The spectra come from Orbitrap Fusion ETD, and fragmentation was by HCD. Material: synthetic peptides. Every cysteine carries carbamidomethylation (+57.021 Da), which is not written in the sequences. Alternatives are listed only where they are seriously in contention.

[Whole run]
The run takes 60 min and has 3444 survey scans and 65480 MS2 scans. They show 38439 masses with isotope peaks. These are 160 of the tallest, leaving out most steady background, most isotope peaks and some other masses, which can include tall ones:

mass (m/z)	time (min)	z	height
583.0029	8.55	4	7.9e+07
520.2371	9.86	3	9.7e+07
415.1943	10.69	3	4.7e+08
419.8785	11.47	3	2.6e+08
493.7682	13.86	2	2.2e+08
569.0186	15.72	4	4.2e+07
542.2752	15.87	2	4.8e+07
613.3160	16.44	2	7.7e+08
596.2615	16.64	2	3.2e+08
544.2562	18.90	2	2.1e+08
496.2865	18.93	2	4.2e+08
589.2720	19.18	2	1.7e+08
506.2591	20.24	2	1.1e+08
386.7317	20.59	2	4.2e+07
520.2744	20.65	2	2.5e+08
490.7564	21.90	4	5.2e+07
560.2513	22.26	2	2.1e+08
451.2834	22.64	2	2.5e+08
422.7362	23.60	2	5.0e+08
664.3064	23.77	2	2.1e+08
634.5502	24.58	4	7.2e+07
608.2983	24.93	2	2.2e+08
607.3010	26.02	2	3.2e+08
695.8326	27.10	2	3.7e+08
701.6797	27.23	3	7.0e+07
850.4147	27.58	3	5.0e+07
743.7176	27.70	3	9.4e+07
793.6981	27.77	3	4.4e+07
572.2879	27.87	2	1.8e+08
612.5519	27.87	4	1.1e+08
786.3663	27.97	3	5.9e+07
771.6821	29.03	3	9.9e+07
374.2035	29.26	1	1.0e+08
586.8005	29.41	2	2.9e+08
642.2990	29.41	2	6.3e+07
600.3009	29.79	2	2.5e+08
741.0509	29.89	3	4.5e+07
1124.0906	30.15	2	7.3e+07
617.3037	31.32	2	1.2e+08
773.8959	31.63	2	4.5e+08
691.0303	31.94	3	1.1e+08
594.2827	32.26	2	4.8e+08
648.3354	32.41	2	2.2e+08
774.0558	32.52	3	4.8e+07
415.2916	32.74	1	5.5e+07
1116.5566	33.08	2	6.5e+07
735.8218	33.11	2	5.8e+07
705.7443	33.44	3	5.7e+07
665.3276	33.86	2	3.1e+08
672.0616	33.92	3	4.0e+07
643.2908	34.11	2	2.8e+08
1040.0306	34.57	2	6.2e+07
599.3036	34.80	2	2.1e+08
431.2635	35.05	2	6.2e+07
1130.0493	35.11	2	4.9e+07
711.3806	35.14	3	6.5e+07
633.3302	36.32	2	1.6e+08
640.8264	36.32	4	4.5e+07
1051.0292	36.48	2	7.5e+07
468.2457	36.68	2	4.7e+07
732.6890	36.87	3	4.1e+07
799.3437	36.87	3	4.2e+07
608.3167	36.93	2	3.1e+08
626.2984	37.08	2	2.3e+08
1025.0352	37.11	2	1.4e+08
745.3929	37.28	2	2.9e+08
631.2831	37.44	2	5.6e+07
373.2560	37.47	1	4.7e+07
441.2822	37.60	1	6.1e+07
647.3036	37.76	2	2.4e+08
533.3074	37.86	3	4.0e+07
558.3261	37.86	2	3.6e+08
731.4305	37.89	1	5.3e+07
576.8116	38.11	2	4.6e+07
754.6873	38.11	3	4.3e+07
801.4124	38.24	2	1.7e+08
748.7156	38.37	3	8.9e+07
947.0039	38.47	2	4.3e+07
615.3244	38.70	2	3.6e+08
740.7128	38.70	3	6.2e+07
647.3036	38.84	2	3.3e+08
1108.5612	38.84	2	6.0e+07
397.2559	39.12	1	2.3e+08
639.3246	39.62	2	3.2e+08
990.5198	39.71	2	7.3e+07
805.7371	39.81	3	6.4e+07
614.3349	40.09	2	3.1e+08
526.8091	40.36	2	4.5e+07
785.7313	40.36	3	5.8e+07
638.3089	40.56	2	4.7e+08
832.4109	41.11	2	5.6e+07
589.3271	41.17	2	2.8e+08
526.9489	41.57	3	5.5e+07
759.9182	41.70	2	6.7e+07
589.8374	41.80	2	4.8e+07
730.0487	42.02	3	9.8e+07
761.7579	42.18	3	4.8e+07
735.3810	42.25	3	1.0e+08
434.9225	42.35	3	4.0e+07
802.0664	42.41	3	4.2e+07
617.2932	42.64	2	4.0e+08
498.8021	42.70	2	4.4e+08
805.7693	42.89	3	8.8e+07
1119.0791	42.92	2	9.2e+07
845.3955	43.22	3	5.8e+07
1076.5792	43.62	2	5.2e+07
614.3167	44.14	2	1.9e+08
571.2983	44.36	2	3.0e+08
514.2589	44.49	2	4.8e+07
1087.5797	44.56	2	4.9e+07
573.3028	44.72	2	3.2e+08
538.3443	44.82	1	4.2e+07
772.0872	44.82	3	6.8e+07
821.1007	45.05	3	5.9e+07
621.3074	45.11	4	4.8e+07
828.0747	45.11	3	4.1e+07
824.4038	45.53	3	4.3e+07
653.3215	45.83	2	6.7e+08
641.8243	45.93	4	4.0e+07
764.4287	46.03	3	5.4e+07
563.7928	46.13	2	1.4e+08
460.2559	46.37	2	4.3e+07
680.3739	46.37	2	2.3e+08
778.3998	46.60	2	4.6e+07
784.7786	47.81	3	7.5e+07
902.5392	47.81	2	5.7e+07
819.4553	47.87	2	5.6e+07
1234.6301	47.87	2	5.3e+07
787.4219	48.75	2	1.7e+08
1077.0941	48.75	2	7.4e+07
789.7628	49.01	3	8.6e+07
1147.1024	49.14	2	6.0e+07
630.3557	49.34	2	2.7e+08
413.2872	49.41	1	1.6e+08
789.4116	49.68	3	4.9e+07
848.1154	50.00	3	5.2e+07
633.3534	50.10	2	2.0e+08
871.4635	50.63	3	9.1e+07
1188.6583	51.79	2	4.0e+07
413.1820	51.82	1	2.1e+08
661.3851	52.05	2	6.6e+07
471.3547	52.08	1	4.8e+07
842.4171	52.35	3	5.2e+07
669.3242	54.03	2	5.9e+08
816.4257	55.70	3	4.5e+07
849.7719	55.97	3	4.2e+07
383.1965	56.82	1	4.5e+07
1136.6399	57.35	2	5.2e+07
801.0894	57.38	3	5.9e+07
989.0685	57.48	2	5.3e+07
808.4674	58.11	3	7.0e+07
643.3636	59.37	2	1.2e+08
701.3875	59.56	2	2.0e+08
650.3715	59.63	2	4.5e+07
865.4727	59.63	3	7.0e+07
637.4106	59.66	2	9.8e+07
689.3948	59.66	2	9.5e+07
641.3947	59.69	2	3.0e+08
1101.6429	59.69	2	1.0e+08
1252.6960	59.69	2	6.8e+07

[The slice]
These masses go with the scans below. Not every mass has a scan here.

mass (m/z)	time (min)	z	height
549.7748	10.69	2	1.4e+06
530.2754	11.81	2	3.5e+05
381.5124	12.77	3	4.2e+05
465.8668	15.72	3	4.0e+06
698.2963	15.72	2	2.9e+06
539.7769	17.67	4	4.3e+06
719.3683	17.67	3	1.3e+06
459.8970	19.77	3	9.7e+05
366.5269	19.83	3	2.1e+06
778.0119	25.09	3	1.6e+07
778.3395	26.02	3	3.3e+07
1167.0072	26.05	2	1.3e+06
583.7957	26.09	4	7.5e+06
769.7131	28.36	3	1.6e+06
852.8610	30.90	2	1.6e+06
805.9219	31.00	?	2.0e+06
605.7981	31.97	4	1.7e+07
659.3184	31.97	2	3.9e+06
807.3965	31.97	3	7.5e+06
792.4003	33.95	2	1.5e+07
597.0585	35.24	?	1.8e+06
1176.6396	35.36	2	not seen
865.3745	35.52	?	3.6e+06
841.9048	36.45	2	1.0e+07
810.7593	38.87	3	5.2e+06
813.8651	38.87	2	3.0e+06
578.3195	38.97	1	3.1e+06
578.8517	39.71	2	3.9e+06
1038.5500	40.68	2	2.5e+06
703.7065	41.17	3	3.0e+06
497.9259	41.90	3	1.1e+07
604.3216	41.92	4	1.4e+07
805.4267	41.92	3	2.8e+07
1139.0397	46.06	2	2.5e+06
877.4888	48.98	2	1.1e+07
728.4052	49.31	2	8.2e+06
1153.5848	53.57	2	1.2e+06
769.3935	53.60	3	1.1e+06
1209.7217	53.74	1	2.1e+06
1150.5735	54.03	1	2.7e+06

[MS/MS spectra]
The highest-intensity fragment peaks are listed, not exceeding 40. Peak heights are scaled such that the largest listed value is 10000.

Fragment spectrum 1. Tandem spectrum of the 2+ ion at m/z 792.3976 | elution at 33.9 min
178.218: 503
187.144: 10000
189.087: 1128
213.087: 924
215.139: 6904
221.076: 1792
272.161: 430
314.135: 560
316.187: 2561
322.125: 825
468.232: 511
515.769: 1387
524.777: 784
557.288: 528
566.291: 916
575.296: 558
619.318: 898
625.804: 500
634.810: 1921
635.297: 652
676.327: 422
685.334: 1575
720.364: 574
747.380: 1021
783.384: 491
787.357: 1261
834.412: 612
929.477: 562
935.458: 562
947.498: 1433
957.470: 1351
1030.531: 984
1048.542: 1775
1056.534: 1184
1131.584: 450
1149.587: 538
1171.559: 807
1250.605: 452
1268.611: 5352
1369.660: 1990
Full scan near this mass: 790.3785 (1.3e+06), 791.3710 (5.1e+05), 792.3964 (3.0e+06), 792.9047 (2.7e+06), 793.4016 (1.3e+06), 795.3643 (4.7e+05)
Top hit: TITPDVGLHQSLTSD
Posterior probability: 99%
What each peak is:
187.14	a2
215.14	b2
1268.61	y12
316.19	b3
1369.66	y13
634.81	y12^2
221.08	y2
685.33	y13^2
957.47	y9
787.36	y7
1056.53	y10
189.09	internal-TS
213.09	internal-PD
566.29	b11-H2O^2
619.32	internal-PDVGLH
322.13	y3
1171.56	y11
314.14	internal-TPD
575.30	b11^2
1149.59	b11
625.80	y12-H2O^2
1250.61	y12-H2O
1131.58	b11-H2O
676.33	y13-H2O^2

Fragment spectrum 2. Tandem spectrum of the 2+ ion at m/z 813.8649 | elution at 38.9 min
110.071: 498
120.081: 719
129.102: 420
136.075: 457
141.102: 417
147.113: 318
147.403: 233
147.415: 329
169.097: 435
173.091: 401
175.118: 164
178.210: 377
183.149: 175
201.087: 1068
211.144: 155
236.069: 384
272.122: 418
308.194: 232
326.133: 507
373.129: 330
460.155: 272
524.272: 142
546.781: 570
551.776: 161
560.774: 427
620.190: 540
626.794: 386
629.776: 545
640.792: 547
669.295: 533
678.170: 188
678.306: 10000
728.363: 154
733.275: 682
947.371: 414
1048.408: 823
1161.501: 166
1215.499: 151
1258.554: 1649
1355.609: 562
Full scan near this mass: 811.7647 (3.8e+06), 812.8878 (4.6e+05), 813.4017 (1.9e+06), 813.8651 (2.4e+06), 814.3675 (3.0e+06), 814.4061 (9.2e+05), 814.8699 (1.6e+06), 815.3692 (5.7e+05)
Top hit: AEAPPLTDVLCSHCG
Posterior probability: 99%
What each peak is:
678.31	y12^2
1258.55	y11
201.09	b2
1048.41	y9
733.28	y6
1355.61	y12
629.78	y11^2
620.19	y5
669.30	y12-H2O^2
110.07	H immonium
169.10	internal-AP
272.12	b3
141.10	internal-AP-CO
947.37	y8
173.09	a2
236.07	y2
373.13	y3
460.16	y4
308.19	internal-PPL
183.15	internal-PL-CO
1161.50	y10
211.14	internal-PL
524.27	internal-PPLTD

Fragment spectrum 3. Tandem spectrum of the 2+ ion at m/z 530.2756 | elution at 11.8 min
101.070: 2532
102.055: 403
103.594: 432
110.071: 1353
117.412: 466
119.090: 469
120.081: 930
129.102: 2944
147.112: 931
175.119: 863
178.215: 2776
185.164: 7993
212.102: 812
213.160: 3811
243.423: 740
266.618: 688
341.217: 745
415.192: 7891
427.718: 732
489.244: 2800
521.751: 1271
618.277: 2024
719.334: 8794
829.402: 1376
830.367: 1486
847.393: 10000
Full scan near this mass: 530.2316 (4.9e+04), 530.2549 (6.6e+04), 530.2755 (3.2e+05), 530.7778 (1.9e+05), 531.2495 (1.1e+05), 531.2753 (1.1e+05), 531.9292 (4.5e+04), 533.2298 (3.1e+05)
Top hit: LVQTEGQER
Posterior probability: 99%
What each peak is:
847.39	y7
719.33	y6
185.16	a2
415.19	y3-NH3
213.16	b2
489.24	y4
101.07	Q immonium
830.37	y7-NH3
175.12	y1
341.22	b3
102.06	E immonium

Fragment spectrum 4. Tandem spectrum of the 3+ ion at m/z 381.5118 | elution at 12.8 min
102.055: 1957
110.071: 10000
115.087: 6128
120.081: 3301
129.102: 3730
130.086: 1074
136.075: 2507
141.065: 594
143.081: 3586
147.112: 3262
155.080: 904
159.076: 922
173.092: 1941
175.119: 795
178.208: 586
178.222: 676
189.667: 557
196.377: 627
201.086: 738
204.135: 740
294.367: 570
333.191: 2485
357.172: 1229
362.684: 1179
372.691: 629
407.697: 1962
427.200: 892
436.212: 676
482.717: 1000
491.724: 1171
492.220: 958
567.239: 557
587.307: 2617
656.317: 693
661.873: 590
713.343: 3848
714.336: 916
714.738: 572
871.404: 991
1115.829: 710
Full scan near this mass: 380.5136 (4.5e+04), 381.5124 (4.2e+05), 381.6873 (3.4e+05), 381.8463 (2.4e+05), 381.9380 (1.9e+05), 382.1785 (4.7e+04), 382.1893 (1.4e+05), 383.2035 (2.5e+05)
Top hit: AAEGTGGEHWK
Posterior probability: 99%
What each peak is:
110.07	H immonium
115.09	a2
713.34	y6
129.10	y1-H2O
143.08	b2
147.11	y1
333.19	y2
407.70	y7^2
102.06	E immonium
173.09	internal-AE-CO
357.17	y6^2
491.72	y9-H2O^2
130.09	y1-NH3
871.40	y8
492.22	y9-NH3^2
159.08	internal-GT
714.34	y6 iso1
427.20	y8-H2O^2
201.09	internal-AE
656.32	y5
436.21	y8^2
141.07	internal-GT-H2O

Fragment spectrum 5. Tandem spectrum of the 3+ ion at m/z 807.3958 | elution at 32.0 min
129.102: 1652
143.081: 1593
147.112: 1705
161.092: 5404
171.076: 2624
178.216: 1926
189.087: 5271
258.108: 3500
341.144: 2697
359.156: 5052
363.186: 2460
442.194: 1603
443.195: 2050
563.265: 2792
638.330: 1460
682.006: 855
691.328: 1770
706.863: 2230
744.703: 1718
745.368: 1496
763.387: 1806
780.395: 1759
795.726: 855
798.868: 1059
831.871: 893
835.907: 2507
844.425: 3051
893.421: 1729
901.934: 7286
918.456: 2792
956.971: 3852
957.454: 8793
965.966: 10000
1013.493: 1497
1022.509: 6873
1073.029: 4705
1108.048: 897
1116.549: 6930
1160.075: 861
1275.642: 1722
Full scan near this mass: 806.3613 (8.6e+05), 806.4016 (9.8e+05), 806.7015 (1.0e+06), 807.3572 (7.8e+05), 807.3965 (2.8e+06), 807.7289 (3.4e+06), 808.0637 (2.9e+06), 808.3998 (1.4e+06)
Top hit: TSSTIQDQFHSAAKNLQAESEK
Posterior probability: 99%
What each peak is:
965.97	y17^2
957.45	y17-NH3^2
901.93	y16^2
1116.55	y20^2
1022.51	y18^2
161.09	a2
189.09	b2
359.16	b4-H2O
1073.03	b20^2
956.97	y17-H2O^2
258.11	b3-H2O
844.43	y15^2
563.27	y5
918.46	y8
171.08	b2-H2O
835.91	y15-NH3^2
363.19	y3
706.86	y13^2
691.33	y6
780.40	y14^2
893.42	y16-NH3^2
1275.64	y12
744.70	y20^3
147.11	y1
129.10	y1-H2O
143.08	internal-AA
1013.49	y18-H2O^2
638.33	y12^2
1108.05	y20-NH3^2
1160.08	y21^2

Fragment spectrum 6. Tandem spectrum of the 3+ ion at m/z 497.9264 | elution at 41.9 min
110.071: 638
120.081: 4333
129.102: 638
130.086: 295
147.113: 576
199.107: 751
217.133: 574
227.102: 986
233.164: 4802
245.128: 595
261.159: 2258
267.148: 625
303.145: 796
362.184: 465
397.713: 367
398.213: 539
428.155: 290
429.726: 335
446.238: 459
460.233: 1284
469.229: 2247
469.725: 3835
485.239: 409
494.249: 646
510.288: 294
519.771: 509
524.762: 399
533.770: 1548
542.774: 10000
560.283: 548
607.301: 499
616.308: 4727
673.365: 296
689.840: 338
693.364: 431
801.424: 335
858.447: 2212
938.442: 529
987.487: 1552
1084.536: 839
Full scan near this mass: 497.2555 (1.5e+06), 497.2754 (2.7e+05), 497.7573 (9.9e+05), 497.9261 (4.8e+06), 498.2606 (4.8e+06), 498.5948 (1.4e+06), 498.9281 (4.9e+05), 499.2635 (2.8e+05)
Top hit: LFFPEGGALKEHF
Posterior probability: 99%
What each peak is:
542.77	y10^2
233.16	a2
616.31	y11^2
120.08	F immonium
261.16	b2
858.45	y8
987.49	y9
533.77	y10-H2O^2
460.23	y12^3
227.10	internal-PE
1084.54	y10
303.15	y2
199.11	internal-PE-CO
494.25	y9^2
110.07	H immonium
245.13	internal-FP
217.13	internal-FP-CO
560.28	y4
607.30	y11-H2O^2
362.18	y10^3
485.24	y9-H2O^2
689.84	y12^2
801.42	y7
429.73	y8^2
673.37	y5

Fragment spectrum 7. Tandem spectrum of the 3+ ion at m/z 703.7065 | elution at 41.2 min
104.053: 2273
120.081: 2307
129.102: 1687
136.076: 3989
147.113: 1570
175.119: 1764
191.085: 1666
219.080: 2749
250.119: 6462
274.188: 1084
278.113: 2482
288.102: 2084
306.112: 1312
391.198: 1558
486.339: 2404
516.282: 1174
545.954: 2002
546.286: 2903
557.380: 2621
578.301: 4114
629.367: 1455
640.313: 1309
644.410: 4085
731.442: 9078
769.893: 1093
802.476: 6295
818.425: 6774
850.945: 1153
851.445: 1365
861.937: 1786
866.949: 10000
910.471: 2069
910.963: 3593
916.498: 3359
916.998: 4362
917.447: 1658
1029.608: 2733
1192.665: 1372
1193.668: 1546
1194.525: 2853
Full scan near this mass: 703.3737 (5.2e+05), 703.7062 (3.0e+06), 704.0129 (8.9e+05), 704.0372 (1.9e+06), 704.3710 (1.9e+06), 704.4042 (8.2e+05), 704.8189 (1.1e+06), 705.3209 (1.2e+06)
Top hit: NYLQNHFYGGLASSALVVR
Posterior probability: 90%
What each peak is:
731.44	y7
250.12	a2
802.48	y8
917.00	y17^2 iso1
644.41	y6
136.08	Y immonium
916.50	y17^2
1194.53	b10
1029.61	y11
557.38	y5
278.11	b2
486.34	y4
120.08	F immonium
175.12	y1
391.20	b3
1193.67	y12 iso1
1192.67	y12
851.45	y16-NH3^2
850.95	y16-H2O^2
274.19	y2

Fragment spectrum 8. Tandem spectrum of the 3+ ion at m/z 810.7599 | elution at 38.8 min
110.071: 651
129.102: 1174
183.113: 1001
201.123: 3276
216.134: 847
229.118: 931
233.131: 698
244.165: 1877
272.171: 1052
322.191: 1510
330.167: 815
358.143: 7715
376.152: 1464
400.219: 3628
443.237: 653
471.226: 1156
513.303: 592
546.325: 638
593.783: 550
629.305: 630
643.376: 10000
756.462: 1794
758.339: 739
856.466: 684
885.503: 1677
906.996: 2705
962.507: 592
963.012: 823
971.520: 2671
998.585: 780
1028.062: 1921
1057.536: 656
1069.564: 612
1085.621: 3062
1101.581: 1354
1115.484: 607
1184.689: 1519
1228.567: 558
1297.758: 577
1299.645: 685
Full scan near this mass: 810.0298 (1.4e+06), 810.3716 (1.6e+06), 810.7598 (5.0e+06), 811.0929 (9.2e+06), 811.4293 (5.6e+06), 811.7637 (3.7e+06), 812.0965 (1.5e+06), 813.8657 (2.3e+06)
Top hit: EVM(+15.99)LETYNHLVSLEIPSSKPK
Posterior probability: 99%
What each peak is:
643.38	y6
358.14	b3-H2O
400.22	internal-PSSK
201.12	a2
1085.62	y10
907.00	y16^2
971.52	y17^2
1028.06	y18^2
244.17	y2
756.46	y7
885.50	y8
1184.69	y11
322.19	y6^2
376.15	b3
1101.58	y19^2
129.10	y1-H2O
471.23	b4-H2O
229.12	b2
216.13	internal-SK
963.01	y17-NH3^2
330.17	internal-SLE
998.59	y9
856.47	y15^2
110.07	H immonium
546.33	y5
1069.56	y19-CH4SO^2
1115.48	b9-H2O
962.51	y17-H2O^2
1297.76	y12
1228.57	b10-H2O

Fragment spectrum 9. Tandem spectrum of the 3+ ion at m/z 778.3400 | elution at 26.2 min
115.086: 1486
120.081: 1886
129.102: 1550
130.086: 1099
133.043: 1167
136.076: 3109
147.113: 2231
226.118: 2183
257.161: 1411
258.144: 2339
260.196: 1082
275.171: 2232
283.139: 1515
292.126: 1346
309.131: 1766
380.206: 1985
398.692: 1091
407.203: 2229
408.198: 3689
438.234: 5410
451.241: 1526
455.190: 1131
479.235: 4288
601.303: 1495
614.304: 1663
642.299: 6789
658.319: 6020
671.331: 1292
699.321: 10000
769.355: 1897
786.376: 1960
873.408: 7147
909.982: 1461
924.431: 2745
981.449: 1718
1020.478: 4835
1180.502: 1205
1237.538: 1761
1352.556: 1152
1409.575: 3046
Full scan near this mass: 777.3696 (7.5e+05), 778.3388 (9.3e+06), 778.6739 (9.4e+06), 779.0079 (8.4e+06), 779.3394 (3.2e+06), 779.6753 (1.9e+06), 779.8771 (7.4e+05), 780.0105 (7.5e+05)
Top hit: GGGHVAYGPQGN(+0.98)GCFSQGYYQK
Posterior probability: 98%
What each peak is:
699.32	b8
873.41	y7
642.30	b7
658.32	y5
438.23	y3
1020.48	y8
479.24	b6
408.20	b5
136.08	Y immonium
1409.58	y12
924.43	b10
258.14	y2-NH3
275.17	y2
147.11	y1
226.12	internal-PQ
380.21	a5
786.38	y6
769.36	y6-NH3
120.08	F immonium
309.13	b4
1237.54	y10
981.45	b11
614.30	a7
129.10	y1-H2O
451.24	a6
283.14	internal-GPQ
601.30	y4
257.16	y2-H2O
292.13	internal-YQ
671.33	a8
1180.50	y9
133.04	C(cam) immonium
1352.56	y11
455.19	internal-YYQ
130.09	y1-NH3
398.69	b9^2

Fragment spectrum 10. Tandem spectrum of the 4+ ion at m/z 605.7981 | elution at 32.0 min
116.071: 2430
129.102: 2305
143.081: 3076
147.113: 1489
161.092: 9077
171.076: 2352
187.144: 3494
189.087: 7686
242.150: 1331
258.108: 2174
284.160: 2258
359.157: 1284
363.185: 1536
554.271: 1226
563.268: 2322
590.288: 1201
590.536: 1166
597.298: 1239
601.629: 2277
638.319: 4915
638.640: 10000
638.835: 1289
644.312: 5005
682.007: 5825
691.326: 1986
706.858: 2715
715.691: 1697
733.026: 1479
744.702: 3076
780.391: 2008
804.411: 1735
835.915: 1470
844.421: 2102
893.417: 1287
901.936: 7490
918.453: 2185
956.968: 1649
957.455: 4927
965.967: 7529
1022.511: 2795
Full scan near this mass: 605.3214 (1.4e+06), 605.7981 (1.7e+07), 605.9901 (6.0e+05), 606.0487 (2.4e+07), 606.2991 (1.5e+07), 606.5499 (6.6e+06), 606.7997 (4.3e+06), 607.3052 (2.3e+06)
Same neutral mass as scan 5, in a different charge state and at about the same time. Shared peaks include that scan's y8, y13^2, y14^2, y15^2, y16^2, y17^2, y18^2 and y20^3.
Top hit: TSSTIQDQFHSAAKNLQAESEK
Posterior probability: 99%
What each peak is:
161.09	a2
189.09	b2
965.97	y17^2
901.94	y16^2
682.01	y18^3
644.31	y17^3
957.46	y17-NH3^2
143.08	internal-AA
744.70	y20^3
1022.51	y18^2
706.86	y13^2
171.08	b2-H2O
563.27	y5
129.10	y1-H2O
601.63	y16^3
918.45	y8
258.11	b3-H2O
844.42	y15^2
780.39	y14^2
691.33	y6
804.41	y7
956.97	y17-H2O^2
363.19	y3
147.11	y1
835.92	y15-NH3^2
242.15	internal-IQ
893.42	y16-NH3^2
359.16	b4-H2O

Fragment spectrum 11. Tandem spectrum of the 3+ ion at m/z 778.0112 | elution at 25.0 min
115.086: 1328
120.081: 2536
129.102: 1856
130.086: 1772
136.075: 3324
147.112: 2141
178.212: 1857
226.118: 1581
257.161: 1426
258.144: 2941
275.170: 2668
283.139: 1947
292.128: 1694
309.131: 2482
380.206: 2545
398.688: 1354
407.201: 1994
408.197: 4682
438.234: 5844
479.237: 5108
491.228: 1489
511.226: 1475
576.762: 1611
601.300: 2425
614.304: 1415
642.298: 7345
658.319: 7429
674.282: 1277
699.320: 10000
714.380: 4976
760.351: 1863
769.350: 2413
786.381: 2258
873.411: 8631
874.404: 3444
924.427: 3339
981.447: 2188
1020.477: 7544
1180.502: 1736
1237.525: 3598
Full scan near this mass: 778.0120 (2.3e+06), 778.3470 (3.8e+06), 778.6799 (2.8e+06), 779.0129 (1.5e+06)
Relative to scan 9, the neutral mass is about 0.99 Da lighter. Recurring here: that scan's y3, y4, y5, y6, y7, y8, y9 and y10.
Top hit: GGGHVAYGPQGNGCFSQGYYQK
Posterior probability: 99%
What each peak is:
699.32	b8
873.41	y7
1020.48	y8
658.32	y5
642.30	b7
438.23	y3
479.24	b6
408.20	b5
1237.53	y10
874.40	y7 iso1
924.43	b10
136.08	Y immonium
258.14	y2-NH3
275.17	y2
380.21	a5
120.08	F immonium
309.13	b4
601.30	y4
769.35	y6-NH3
786.38	y6
981.45	b11
147.11	y1
283.14	internal-GPQ
129.10	y1-H2O
130.09	y1-NH3
1180.50	y9
292.13	internal-YQ
576.76	b13^2
226.12	internal-PQ
491.23	b11^2
257.16	y2-H2O
614.30	a7
398.69	b9^2

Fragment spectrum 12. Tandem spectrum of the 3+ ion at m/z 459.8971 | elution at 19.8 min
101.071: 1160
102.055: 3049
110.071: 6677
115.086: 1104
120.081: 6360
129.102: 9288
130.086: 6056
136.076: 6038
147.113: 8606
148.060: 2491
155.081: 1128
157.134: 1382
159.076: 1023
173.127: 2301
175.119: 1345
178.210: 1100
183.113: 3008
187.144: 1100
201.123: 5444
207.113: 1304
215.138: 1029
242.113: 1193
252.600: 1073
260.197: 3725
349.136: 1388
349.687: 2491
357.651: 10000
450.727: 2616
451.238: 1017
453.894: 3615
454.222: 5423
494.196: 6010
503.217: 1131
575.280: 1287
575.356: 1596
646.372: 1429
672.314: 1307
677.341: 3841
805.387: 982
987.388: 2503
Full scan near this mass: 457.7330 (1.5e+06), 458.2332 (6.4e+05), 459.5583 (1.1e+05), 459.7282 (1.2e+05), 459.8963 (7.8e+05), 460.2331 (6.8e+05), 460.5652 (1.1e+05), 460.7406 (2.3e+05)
Top hit: EVHHNDASDLLK
Posterior probability: 99%
What each peak is:
357.65	b6-H2O^2
129.10	y1-H2O
147.11	y1
110.07	H immonium
130.09	y1-NH3
494.20	b9-H2O^2
201.12	a2
454.22	precursor-NH3^3
260.20	y2
453.89	precursor-H2O^3
102.06	a1
987.39	b9-H2O
575.36	y5
646.37	y6
575.28	y10^2
503.22	b4
187.14	y3^2
159.08	internal-AS

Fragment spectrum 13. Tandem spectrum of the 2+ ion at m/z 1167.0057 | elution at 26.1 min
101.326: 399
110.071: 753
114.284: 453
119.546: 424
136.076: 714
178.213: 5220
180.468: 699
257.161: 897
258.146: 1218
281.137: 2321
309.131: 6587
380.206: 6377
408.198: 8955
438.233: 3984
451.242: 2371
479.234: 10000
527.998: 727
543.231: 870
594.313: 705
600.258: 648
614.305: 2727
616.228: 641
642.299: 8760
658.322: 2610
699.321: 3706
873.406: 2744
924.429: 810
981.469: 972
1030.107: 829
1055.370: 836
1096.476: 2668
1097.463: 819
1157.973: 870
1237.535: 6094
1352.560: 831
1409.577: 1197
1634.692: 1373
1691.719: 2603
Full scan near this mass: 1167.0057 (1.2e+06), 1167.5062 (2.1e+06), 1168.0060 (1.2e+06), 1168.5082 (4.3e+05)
Same neutral mass as scan 9, at another charge and at about the same time. Recurring here: scan 9's b10, b11, y3, y5, y7, y10, y11 and y12.
Top hit: GGGHVAYGPQGN(+0.98)GCFSQGYYQK
Posterior probability: 99%
What each peak is:
479.23	b6
408.20	b5
642.30	b7
309.13	b4
380.21	a5
1237.54	y10
438.23	y3
699.32	b8
873.41	y7
614.31	a7
1096.48	b12
658.32	y5
1691.72	y15
451.24	a6
281.14	a4
1634.69	y14
258.15	y2-NH3
1409.58	y12
981.47	b11
257.16	y2-H2O
1352.56	y11
1097.46	b12 iso1
924.43	b10
110.07	H immonium
136.08	Y immonium

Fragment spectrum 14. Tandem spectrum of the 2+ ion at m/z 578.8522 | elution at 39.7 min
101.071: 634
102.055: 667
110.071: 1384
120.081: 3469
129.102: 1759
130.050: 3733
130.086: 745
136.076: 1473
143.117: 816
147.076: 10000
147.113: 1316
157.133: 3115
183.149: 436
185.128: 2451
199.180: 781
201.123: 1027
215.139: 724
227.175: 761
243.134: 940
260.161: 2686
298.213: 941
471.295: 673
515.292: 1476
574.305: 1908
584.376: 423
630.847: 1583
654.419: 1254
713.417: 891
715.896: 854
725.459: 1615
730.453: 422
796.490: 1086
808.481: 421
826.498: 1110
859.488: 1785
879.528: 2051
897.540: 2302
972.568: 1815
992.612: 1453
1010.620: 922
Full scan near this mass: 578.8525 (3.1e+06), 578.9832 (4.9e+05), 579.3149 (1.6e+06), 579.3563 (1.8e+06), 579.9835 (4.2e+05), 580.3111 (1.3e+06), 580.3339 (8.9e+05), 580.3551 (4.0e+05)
Top hit: ALLEKVAATLQ
Posterior probability: 99%
What each peak is:
147.08	y1
130.05	y1-NH3
157.13	a2
260.16	y2
185.13	b2
897.54	b9
879.53	b9-H2O
972.57	y9
859.49	y8
725.46	b7
992.61	b10-H2O
654.42	b6
796.49	b8
298.21	b3
243.13	y2-NH3
1010.62	b10
713.42	y7-NH3
199.18	internal-LL-CO
227.18	internal-LL
215.14	internal-TL
102.06	E immonium
101.07	Q immonium
730.45	y7

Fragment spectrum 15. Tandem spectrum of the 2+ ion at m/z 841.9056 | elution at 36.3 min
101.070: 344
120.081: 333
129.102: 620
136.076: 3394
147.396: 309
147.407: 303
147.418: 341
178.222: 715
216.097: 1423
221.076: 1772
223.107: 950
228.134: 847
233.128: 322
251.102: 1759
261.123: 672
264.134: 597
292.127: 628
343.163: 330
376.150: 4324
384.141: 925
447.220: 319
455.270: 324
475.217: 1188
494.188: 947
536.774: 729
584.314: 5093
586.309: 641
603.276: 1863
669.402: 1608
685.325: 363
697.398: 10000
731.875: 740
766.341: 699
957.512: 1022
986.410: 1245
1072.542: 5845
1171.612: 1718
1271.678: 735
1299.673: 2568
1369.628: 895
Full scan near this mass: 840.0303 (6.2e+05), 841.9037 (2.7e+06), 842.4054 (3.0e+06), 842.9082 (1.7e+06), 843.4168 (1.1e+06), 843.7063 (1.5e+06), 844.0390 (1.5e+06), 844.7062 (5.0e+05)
Top hit: NRLAEIPYDVQYSD
Posterior probability: 99%
What each peak is:
697.40	b6
1072.54	b9
584.31	b5
376.15	internal-PYD
136.08	Y immonium
1299.67	b11
603.28	internal-PYDVQ
221.08	y2
251.10	internal-YS
1171.61	b10
669.40	a6
986.41	y8
475.22	internal-PYDV
957.51	b8
223.11	internal-YS-CO
494.19	y4-H2O
384.14	y3
228.13	internal-VQ
731.88	b12^2
1271.68	a11
536.77	b9^2
766.34	internal-PYDVQY
261.12	internal-PY
586.31	b10^2
292.13	internal-QY
264.13	internal-QY-CO
101.07	Q immonium
343.16	internal-DVQ
455.27	b4
233.13	internal-PY-CO

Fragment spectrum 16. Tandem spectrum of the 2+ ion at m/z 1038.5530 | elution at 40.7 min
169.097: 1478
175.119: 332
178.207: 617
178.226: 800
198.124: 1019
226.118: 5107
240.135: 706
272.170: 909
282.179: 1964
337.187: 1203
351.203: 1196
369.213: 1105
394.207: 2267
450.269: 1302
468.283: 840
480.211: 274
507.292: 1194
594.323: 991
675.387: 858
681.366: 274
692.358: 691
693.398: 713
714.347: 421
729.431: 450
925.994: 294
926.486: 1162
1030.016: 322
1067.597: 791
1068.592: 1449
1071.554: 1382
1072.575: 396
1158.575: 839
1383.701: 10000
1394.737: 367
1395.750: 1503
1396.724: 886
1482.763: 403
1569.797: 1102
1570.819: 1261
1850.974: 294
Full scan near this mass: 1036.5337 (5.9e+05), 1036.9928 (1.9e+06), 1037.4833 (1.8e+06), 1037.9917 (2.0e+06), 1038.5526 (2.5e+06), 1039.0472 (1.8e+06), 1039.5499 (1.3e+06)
Top hit: PQPAISVPQSPFLGQQEPR
Posterior probability: 99%
What each peak is:
1383.70	y12
226.12	b2
394.21	b4
282.18	internal-PAI
169.10	internal-PA
1071.55	y9
1570.82	y14 iso1
507.29	b5
369.21	internal-PAIS
1569.80	y14
198.12	a2
594.32	b6
272.17	y2
675.39	b7-H2O
468.28	internal-PAISV
1158.58	y10
693.40	b7
692.36	y12^2
714.35	y6
1482.76	y13
175.12	y1
925.99	y17^2
1850.97	y17

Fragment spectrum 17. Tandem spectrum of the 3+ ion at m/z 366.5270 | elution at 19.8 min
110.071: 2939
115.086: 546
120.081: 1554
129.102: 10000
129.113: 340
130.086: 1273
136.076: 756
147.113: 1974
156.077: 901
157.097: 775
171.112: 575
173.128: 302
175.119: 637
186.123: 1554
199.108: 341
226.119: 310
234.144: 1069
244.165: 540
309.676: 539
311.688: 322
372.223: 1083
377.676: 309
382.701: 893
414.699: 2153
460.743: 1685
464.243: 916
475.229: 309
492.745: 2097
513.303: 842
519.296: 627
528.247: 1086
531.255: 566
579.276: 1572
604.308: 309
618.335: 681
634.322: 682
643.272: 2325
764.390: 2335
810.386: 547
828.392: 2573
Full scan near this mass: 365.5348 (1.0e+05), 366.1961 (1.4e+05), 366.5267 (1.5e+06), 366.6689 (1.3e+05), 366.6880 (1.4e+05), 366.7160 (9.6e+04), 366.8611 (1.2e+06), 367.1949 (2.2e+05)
Top hit: IGVGKDFM(+15.99)SK
Posterior probability: 99%
What each peak is:
129.10	y1-H2O
828.39	y7
764.39	y7-CH4SO
643.27	y5
414.70	y7^2
492.75	y9^2
147.11	y1
460.74	y9-CH4SO^2
579.28	y5-CH4SO
120.08	F immonium
130.09	y1-NH3
528.25	y4
234.14	y2
464.24	y4-CH4SO
382.70	y7-CH4SO^2
171.11	b2
810.39	y7-H2O
377.68	y6-NH3^2

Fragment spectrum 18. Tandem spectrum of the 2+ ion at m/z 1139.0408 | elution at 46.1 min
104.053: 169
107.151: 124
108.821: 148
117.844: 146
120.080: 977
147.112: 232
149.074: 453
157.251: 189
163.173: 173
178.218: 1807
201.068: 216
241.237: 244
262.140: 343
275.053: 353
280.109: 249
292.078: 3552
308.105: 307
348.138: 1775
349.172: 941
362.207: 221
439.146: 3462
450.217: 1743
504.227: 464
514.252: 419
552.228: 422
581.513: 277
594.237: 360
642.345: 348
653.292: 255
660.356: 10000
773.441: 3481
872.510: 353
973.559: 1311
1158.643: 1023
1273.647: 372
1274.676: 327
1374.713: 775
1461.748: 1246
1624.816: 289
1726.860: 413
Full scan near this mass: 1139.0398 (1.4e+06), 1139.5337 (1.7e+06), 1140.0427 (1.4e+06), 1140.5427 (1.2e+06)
Top hit: MCFITYSTDGQTVLPLTSDK
Posterior probability: 99%
What each peak is:
660.36	y6
292.08	b2
773.44	y7
439.15	b3
450.22	y4
973.56	y9
1461.75	y14
1158.64	y11
120.08	F immonium
349.17	y3
1374.71	y13
552.23	b4
514.25	internal-PLTSD
1273.65	y12
872.51	y8
642.35	y6-H2O
262.14	y2
308.11	internal-CF
1624.82	y15
280.11	internal-CF-CO
147.11	y1
362.21	internal-FIT
104.05	M immonium

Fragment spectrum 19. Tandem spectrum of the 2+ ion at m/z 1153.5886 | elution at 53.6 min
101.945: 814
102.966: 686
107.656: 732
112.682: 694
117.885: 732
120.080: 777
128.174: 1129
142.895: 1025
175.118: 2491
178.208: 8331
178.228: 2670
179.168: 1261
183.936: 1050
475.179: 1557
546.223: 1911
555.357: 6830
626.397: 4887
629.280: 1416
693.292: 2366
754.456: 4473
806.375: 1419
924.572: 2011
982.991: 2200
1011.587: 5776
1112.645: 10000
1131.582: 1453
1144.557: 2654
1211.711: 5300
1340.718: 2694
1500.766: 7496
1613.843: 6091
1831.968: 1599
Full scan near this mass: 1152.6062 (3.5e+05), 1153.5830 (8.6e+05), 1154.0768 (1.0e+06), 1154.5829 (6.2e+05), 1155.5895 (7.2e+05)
Top hit: PTM(+15.99)EAFLCEVTSAVQAPLAVR
Posterior probability: 90%
What each peak is:
1112.65	y11
1500.77	y14
555.36	y5
1613.84	y15
1011.59	y10
1211.71	y12
626.40	y6
754.46	y7
1340.72	y13
1144.56	precursor-H2O^2
175.12	y1
693.29	b6
924.57	y9
546.22	b5
1831.97	y17
475.18	b4
806.38	b7
120.08	F immonium

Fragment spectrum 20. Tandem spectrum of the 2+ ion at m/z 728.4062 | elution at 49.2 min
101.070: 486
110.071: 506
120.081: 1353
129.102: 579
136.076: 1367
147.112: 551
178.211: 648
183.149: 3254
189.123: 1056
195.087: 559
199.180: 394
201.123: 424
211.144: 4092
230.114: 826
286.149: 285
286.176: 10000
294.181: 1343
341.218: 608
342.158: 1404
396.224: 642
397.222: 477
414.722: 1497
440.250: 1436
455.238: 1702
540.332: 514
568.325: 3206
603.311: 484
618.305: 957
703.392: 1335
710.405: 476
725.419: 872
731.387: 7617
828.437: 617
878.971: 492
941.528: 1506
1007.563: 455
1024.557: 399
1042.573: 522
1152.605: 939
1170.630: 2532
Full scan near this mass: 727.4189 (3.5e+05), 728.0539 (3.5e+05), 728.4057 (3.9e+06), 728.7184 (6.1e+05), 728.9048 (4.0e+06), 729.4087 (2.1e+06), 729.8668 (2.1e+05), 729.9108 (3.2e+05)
Top hit: GHFLLYPITQPLG
Posterior probability: 99%
What each peak is:
286.18	y3
731.39	b6
211.14	internal-PI
183.15	internal-PI-CO
568.33	b5
1170.63	b10
455.24	b4
941.53	b8
414.72	b7^2
440.25	internal-PITQ
342.16	b3
136.08	Y immonium
120.08	F immonium
703.39	a6
189.12	y2
725.42	y7
230.11	internal-TQ
396.22	y4-H2O
828.44	b7
195.09	b2
1042.57	b9
540.33	a5
110.07	H immonium
101.07	Q immonium
1024.56	b9-H2O

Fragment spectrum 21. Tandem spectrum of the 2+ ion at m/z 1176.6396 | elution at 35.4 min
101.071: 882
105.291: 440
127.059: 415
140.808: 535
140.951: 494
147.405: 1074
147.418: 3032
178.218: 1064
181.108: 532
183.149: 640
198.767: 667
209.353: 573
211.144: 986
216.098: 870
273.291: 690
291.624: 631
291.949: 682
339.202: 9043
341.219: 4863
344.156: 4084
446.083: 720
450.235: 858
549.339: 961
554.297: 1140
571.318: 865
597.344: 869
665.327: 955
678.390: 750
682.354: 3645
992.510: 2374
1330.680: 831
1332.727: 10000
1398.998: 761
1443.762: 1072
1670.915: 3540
Top hit: SQQPLQPIQPPQNLSVQQPPK
Posterior probability: 90%
What each peak is:
1332.73	y12
339.20	internal-QPL
341.22	y3
344.16	b3
682.35	b6
1670.92	y15
554.30	b5
1443.76	y13-NH3
211.14	internal-PL
549.34	internal-PLQPI
665.33	b6-NH3
101.07	Q immonium
216.10	b2
597.34	y5
183.15	internal-PL-CO

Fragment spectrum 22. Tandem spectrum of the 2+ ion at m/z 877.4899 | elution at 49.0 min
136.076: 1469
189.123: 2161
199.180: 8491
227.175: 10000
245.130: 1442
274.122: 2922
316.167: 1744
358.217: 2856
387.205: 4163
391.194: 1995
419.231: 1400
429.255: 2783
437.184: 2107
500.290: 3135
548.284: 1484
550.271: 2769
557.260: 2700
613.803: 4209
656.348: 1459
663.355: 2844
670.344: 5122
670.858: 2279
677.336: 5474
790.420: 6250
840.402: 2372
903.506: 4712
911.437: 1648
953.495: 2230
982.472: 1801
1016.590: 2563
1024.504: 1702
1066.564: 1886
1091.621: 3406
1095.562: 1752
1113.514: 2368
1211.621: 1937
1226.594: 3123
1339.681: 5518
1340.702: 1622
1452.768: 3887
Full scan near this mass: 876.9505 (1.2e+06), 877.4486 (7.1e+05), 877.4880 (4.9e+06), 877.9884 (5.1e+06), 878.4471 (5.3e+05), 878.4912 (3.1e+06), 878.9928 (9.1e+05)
Top hit: IIMAAYPAGHSVQLILG
Posterior probability: 99%
What each peak is:
227.18	b2
199.18	a2
1339.68	b13
670.34	b13^2
387.21	internal-IMAA
1452.77	b14
1091.62	y11
500.29	b5
274.12	internal-MAA
358.22	b3
663.36	b6
429.26	b4
189.12	y2
437.18	internal-MAAY
1211.62	b12
316.17	internal-IMA
1340.70	b13 iso1
136.08	Y immonium
245.13	internal-IM

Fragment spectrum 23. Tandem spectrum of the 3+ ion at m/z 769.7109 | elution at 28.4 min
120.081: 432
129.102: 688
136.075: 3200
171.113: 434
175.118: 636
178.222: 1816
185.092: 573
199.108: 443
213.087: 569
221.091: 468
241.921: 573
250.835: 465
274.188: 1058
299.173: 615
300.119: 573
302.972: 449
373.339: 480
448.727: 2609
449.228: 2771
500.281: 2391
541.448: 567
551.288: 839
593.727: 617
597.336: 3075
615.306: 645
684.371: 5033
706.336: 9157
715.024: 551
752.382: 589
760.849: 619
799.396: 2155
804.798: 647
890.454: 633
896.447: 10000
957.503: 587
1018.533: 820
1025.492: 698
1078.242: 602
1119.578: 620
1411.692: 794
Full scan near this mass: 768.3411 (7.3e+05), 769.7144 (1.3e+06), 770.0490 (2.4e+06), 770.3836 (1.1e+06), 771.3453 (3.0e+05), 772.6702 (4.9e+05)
Top hit: TVFQQGTQQTYEPDSPPEVR
Posterior probability: 90%
What each peak is:
896.45	y8
684.37	y6
136.08	Y immonium
597.34	y5
449.23	y8^2 iso1
448.73	y8^2
500.28	y4
799.40	y7
274.19	y2
1025.49	y9
175.12	y1
890.45	b8
299.17	y5^2
185.09	internal-SP
300.12	internal-PDS
213.09	internal-PD
120.08	F immonium

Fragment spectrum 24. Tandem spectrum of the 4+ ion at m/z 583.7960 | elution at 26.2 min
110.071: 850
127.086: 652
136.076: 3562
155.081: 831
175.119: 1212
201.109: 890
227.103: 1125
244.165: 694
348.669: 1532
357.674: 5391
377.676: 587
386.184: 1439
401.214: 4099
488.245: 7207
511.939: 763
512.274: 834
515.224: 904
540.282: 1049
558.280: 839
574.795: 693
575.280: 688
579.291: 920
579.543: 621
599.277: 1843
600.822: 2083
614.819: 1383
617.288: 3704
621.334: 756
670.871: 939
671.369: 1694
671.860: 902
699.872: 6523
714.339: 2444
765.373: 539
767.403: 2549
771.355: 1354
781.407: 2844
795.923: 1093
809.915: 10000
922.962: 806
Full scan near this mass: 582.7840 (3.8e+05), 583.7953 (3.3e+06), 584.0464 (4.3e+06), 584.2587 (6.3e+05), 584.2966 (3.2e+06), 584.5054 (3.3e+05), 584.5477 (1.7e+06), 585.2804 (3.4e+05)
Top hit: YDVHHLHRGLLGYGPESPER
Posterior probability: 99%
What each peak is:
809.92	b14^2
488.25	y4
699.87	b12^2
357.67	y6^2
401.21	y3
617.29	y5
136.08	Y immonium
781.41	b13^2
714.34	y6
599.28	y5-H2O
671.37	b11^2
348.67	y6-H2O^2
386.18	y7^2
614.82	b10^2
771.36	y7
175.12	y1
227.10	internal-PE
540.28	b14^3
579.29	precursor-H2O^4
515.22	b4
671.86	b11^2 iso1
201.11	y3^2
110.07	H immonium
558.28	b9^2
155.08	internal-GP
922.96	b16^2
127.09	internal-GP-CO
579.54	precursor-NH3^4
377.68	y7-NH3^2
765.37	b6

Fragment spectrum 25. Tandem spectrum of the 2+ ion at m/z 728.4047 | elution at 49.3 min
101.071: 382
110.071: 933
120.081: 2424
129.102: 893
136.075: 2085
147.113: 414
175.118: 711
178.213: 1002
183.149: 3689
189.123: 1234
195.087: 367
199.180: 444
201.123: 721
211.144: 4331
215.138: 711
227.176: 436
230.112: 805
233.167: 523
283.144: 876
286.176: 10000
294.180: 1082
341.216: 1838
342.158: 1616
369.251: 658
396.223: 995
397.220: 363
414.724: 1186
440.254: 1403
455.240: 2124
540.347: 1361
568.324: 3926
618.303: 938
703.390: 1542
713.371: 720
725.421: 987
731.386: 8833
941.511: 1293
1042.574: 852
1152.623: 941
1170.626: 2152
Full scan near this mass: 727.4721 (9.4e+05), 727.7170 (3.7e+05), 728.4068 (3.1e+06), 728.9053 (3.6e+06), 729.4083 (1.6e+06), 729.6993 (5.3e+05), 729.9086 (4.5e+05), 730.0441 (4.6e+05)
The same precursor as scan 20 and at about the same time. Shared peaks include scan 20's b5, b6, b7^2, b9, b10, y2, y3 and y7.
Top hit: GHFLLYPITQPLG
Posterior probability: 99%
What each peak is:
286.18	y3
731.39	b6
211.14	internal-PI
568.32	b5
183.15	internal-PI-CO
120.08	F immonium
1170.63	b10
455.24	b4
136.08	Y immonium
342.16	b3
703.39	a6
440.25	internal-PITQ
189.12	y2
414.72	b7^2
396.22	y4-H2O
725.42	y7
1152.62	b10-H2O
110.07	H immonium
1042.57	b9
230.11	internal-TQ
713.37	b6-H2O
215.14	internal-IT
199.18	internal-LL-CO
227.18	internal-LL
101.07	Q immonium
195.09	b2
397.22	y4-H2O iso1

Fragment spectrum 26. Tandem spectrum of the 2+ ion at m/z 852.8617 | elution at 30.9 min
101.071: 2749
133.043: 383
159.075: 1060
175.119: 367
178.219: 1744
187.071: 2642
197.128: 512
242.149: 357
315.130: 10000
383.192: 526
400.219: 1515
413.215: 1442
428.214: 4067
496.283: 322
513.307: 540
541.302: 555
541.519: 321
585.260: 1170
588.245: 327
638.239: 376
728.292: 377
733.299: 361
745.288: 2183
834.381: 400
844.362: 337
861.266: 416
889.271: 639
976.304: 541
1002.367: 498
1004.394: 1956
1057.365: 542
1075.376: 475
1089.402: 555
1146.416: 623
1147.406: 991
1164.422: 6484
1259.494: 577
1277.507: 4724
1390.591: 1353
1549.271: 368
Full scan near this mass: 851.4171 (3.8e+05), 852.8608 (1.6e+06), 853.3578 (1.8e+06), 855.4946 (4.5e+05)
Top hit: GEQIICCVCGDHSVA
Posterior probability: 99%
What each peak is:
315.13	b3
1164.42	y10
1277.51	y11
428.21	b4
101.07	Q immonium
187.07	b2
745.29	y7
1004.39	y9
400.22	a4
413.22	y4
1390.59	y12
585.26	y6
159.08	a2
1146.42	y10-H2O
1259.49	y11-H2O
541.30	b5
513.31	a5
133.04	C(cam) immonium
242.15	internal-QI
844.36	y8

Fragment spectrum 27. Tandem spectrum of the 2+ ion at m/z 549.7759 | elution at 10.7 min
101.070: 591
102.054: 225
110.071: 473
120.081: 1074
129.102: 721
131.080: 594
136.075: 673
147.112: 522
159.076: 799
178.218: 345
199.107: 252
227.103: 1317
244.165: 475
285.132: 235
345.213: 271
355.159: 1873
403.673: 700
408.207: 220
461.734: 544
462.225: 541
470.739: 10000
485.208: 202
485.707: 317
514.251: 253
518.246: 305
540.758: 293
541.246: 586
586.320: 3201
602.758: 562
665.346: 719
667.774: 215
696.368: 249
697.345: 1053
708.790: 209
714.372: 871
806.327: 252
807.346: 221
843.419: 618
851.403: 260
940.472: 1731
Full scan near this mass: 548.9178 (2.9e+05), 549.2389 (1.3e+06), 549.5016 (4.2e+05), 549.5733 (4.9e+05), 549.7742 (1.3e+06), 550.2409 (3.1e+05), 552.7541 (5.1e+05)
Top hit: ASPEQPGSPTK
Posterior probability: 99%
What each peak is:
470.74	y9^2
586.32	y6
355.16	internal-PEQ
940.47	y9
227.10	internal-PE
697.35	y7-NH3
714.37	y7
159.08	b2
129.10	y1-H2O
843.42	y8
131.08	a2
101.07	Q immonium
461.73	y9-H2O^2
462.23	y9-NH3^2
147.11	y1
345.21	y3
514.25	y10^2
199.11	internal-PT
696.37	y7-H2O
102.05	E immonium

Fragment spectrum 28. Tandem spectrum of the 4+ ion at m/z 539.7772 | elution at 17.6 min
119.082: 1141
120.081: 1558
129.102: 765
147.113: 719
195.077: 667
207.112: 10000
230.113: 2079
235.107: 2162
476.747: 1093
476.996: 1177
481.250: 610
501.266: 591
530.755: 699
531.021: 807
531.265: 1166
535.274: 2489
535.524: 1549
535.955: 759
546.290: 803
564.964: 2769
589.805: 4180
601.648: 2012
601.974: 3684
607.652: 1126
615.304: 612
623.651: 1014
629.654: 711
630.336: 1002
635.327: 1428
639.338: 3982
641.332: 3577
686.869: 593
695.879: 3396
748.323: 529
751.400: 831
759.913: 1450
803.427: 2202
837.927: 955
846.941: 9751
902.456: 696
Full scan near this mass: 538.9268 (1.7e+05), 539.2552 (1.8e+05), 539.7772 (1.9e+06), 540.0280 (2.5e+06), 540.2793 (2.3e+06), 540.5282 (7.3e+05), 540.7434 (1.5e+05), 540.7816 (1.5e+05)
Top hit: SFTQSSQLVSHQRVHTGEK
Posterior probability: 99%
What each peak is:
207.11	a2
846.94	y15^2
589.81	y10^2
639.34	y11^2
641.33	y17^3
695.88	y12^2
564.96	y15^3
535.27	precursor-H2O^4
803.43	y14^2
235.11	b2
230.11	internal-TQ
120.08	F immonium
535.52	precursor-NH3^4
759.91	y13^2
607.65	y16^3
630.34	y11-H2O^2
751.40	y13-NH3^2
546.29	y9^2
129.10	y1-H2O
535.96	y14^3
147.11	y1
902.46	y16-NH3^2
481.25	y17^4
686.87	y12-H2O^2
748.32	b7-H2O

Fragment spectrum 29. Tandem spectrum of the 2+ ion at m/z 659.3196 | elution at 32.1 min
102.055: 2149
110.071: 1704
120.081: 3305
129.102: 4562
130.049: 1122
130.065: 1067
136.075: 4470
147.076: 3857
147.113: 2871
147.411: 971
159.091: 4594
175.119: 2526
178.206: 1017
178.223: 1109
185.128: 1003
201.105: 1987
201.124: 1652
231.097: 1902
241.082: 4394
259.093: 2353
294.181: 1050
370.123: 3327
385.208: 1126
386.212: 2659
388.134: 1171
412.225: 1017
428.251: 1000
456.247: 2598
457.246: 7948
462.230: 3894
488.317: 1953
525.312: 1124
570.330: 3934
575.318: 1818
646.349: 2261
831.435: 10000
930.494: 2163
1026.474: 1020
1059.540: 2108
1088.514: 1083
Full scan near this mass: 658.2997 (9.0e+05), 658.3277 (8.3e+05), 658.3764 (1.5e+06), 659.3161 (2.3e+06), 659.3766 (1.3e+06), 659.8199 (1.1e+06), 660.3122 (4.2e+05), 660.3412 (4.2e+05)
Top hit: EEEVGQAIWEK
Posterior probability: 99%
What each peak is:
831.44	y7
457.25	y8-NH3^2
159.09	W immonium
129.10	y1-H2O
241.08	b2-H2O
462.23	y3
370.12	b3-H2O
147.11	y1
259.09	b2
646.35	y5
930.49	y8
102.06	a1
1059.54	y9
231.10	a2
575.32	y4
388.13	b3
185.13	internal-AI

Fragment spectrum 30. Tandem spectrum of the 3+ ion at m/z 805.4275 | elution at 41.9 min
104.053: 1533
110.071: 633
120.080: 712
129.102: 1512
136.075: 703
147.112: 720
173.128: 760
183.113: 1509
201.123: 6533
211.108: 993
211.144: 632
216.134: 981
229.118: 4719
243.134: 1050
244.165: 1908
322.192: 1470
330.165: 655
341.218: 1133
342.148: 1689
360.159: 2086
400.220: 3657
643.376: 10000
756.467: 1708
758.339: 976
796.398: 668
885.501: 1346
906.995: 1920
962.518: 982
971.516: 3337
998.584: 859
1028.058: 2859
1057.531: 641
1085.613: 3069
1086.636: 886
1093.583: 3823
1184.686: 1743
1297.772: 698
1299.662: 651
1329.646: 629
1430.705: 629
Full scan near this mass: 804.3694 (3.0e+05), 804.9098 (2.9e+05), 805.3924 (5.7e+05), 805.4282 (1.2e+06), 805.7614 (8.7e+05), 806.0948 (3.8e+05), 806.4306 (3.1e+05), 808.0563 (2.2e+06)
Against scan 8, this peptide measures about 16.00 Da lighter. Shared peaks include that scan's y8, y9, y10, y11, y12, y16^2, y17^2 and y18^2. Moved by the same mass, divided by the ion's charge: scan 8's b3 to 360.16, y19^2 to 1093.58.
Top hit: EVMLETYNHLVSLEIPSSKPK
Posterior probability: 99%
What each peak is:
643.38	y6
201.12	a2
229.12	b2
1093.58	y19^2
400.22	internal-PSSK
971.52	y17^2
1085.61	y10
1028.06	y18^2
360.16	b3
907.00	y16^2
244.17	y2
1184.69	y11
756.47	y7
342.15	b3-H2O
104.05	M immonium
129.10	y1-H2O
322.19	y6^2
885.50	y8
243.13	internal-LE
211.11	b2-H2O
962.52	y17-H2O^2
216.13	internal-SK
998.58	y9
147.11	y1
136.08	Y immonium
1297.77	y12
330.17	internal-SLE
110.07	H immonium
211.14	internal-IP
1329.65	b11

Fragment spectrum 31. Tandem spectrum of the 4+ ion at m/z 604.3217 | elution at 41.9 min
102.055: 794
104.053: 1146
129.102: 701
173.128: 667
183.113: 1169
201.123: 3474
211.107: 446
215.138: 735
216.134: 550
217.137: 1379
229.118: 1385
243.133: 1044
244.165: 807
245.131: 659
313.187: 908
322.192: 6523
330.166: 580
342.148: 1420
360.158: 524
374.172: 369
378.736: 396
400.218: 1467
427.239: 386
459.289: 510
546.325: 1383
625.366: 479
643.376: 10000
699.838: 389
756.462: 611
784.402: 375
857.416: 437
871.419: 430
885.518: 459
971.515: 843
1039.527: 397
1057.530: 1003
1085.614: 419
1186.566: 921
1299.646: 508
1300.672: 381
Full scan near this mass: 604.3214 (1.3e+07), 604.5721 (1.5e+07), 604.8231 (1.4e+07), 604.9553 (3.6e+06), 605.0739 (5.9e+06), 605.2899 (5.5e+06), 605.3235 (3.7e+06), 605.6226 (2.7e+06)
The same neutral mass as scan 30, in a different charge state and at about the same time. Shared peaks include scan 30's b3, y2, y6, y6^2, y7, y8, y10 and y17^2.
Top hit: EVMLETYNHLVSLEIPSSKPK
Posterior probability: 99%
What each peak is:
643.38	y6
322.19	y6^2
201.12	a2
400.22	internal-PSSK
342.15	b3-H2O
229.12	b2
546.33	y5
217.14	internal-ML-CO
104.05	M immonium
243.13	internal-LE
313.19	y6-H2O^2
971.52	y17^2
244.17	y2
102.06	a1
215.14	internal-LE-CO
129.10	y1-H2O
245.13	internal-ML
756.46	y7
330.17	internal-SLE
216.13	internal-SK
360.16	b3
459.29	y4
625.37	y6-H2O
885.52	y8
211.11	b2-H2O
1085.61	y10
378.74	y7^2
699.84	b12-H2O^2
374.17	internal-MLE

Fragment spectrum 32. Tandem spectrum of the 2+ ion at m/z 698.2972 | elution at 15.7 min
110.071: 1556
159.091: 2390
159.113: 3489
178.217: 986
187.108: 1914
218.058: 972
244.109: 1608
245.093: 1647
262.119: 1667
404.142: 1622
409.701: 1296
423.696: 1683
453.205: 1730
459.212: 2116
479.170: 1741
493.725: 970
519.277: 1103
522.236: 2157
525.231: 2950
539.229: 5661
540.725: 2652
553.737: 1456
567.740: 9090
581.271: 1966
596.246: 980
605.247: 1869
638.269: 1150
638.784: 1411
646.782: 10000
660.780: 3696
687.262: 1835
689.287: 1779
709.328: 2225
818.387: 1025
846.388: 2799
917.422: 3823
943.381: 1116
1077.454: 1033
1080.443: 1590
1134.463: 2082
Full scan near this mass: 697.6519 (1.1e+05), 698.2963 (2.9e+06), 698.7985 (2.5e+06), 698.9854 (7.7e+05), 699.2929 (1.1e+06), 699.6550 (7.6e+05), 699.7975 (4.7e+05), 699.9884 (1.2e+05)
Top hit: SVEHQQHACGWG
Posterior probability: 99%
What each peak is:
567.74	b10^2
539.23	b9^2
917.42	b8
660.78	b11^2
159.11	a2
846.39	b7
540.73	y9^2
159.09	W immonium
709.33	b6
459.21	b8^2
1134.46	b10
581.27	b5
187.11	b2
605.25	y10^2
687.26	y6
689.29	precursor-H2O^2
479.17	y4
453.21	b4
423.70	b7^2
262.12	y2
404.14	internal-CGW
244.11	y2-H2O
1080.44	y9
110.07	H immonium
943.38	y8
1077.45	b9
818.39	a7
596.25	y10-H2O^2
218.06	internal-CG

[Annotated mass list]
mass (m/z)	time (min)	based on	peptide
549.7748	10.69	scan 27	ASPEQPGSPTK
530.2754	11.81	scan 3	LVQTEGQER
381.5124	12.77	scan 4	AAEGTGGEHWK
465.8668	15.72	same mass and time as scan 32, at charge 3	SVEHQQHACGWG
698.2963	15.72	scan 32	SVEHQQHACGWG
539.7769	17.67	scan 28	SFTQSSQLVSHQRVHTGEK
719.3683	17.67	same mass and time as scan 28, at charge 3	SFTQSSQLVSHQRVHTGEK
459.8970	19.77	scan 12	EVHHNDASDLLK
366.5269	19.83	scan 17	IGVGKDFM(+15.99)SK
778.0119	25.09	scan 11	GGGHVAYGPQGNGCFSQGYYQK
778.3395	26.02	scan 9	GGGHVAYGPQGN(+0.98)GCFSQGYYQK
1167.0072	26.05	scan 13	GGGHVAYGPQGN(+0.98)GCFSQGYYQK
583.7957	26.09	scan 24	YDVHHLHRGLLGYGPESPER
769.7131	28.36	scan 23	TVFQQGTQQTYEPDSPPEVR
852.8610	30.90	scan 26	GEQIICCVCGDHSVA
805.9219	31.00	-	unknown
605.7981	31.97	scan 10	TSSTIQDQFHSAAKNLQAESEK
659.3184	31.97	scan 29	EEEVGQAIWEK
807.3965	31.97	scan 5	TSSTIQDQFHSAAKNLQAESEK
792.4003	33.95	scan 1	TITPDVGLHQSLTSD
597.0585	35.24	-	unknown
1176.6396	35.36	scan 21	SQQPLQPIQPPQNLSVQQPPK
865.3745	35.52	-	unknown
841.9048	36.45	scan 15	NRLAEIPYDVQYSD
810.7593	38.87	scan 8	EVM(+15.99)LETYNHLVSLEIPSSKPK
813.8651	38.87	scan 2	AEAPPLTDVLCSHCG
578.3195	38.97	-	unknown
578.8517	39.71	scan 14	ALLEKVAATLQ
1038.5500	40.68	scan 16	PQPAISVPQSPFLGQQEPR
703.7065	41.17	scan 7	NYLQNHFYGGLASSALVVR
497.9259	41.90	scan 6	LFFPEGGALKEHF
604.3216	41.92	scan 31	EVMLETYNHLVSLEIPSSKPK
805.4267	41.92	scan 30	EVMLETYNHLVSLEIPSSKPK
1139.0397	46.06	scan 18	MCFITYSTDGQTVLPLTSDK
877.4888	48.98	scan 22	IIMAAYPAGHSVQLILG
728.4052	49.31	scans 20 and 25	GHFLLYPITQPLG
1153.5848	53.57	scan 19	PTM(+15.99)EAFLCEVTSAVQAPLAVR
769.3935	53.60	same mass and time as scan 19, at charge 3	PTM(+15.99)EAFLCEVTSAVQAPLAVR
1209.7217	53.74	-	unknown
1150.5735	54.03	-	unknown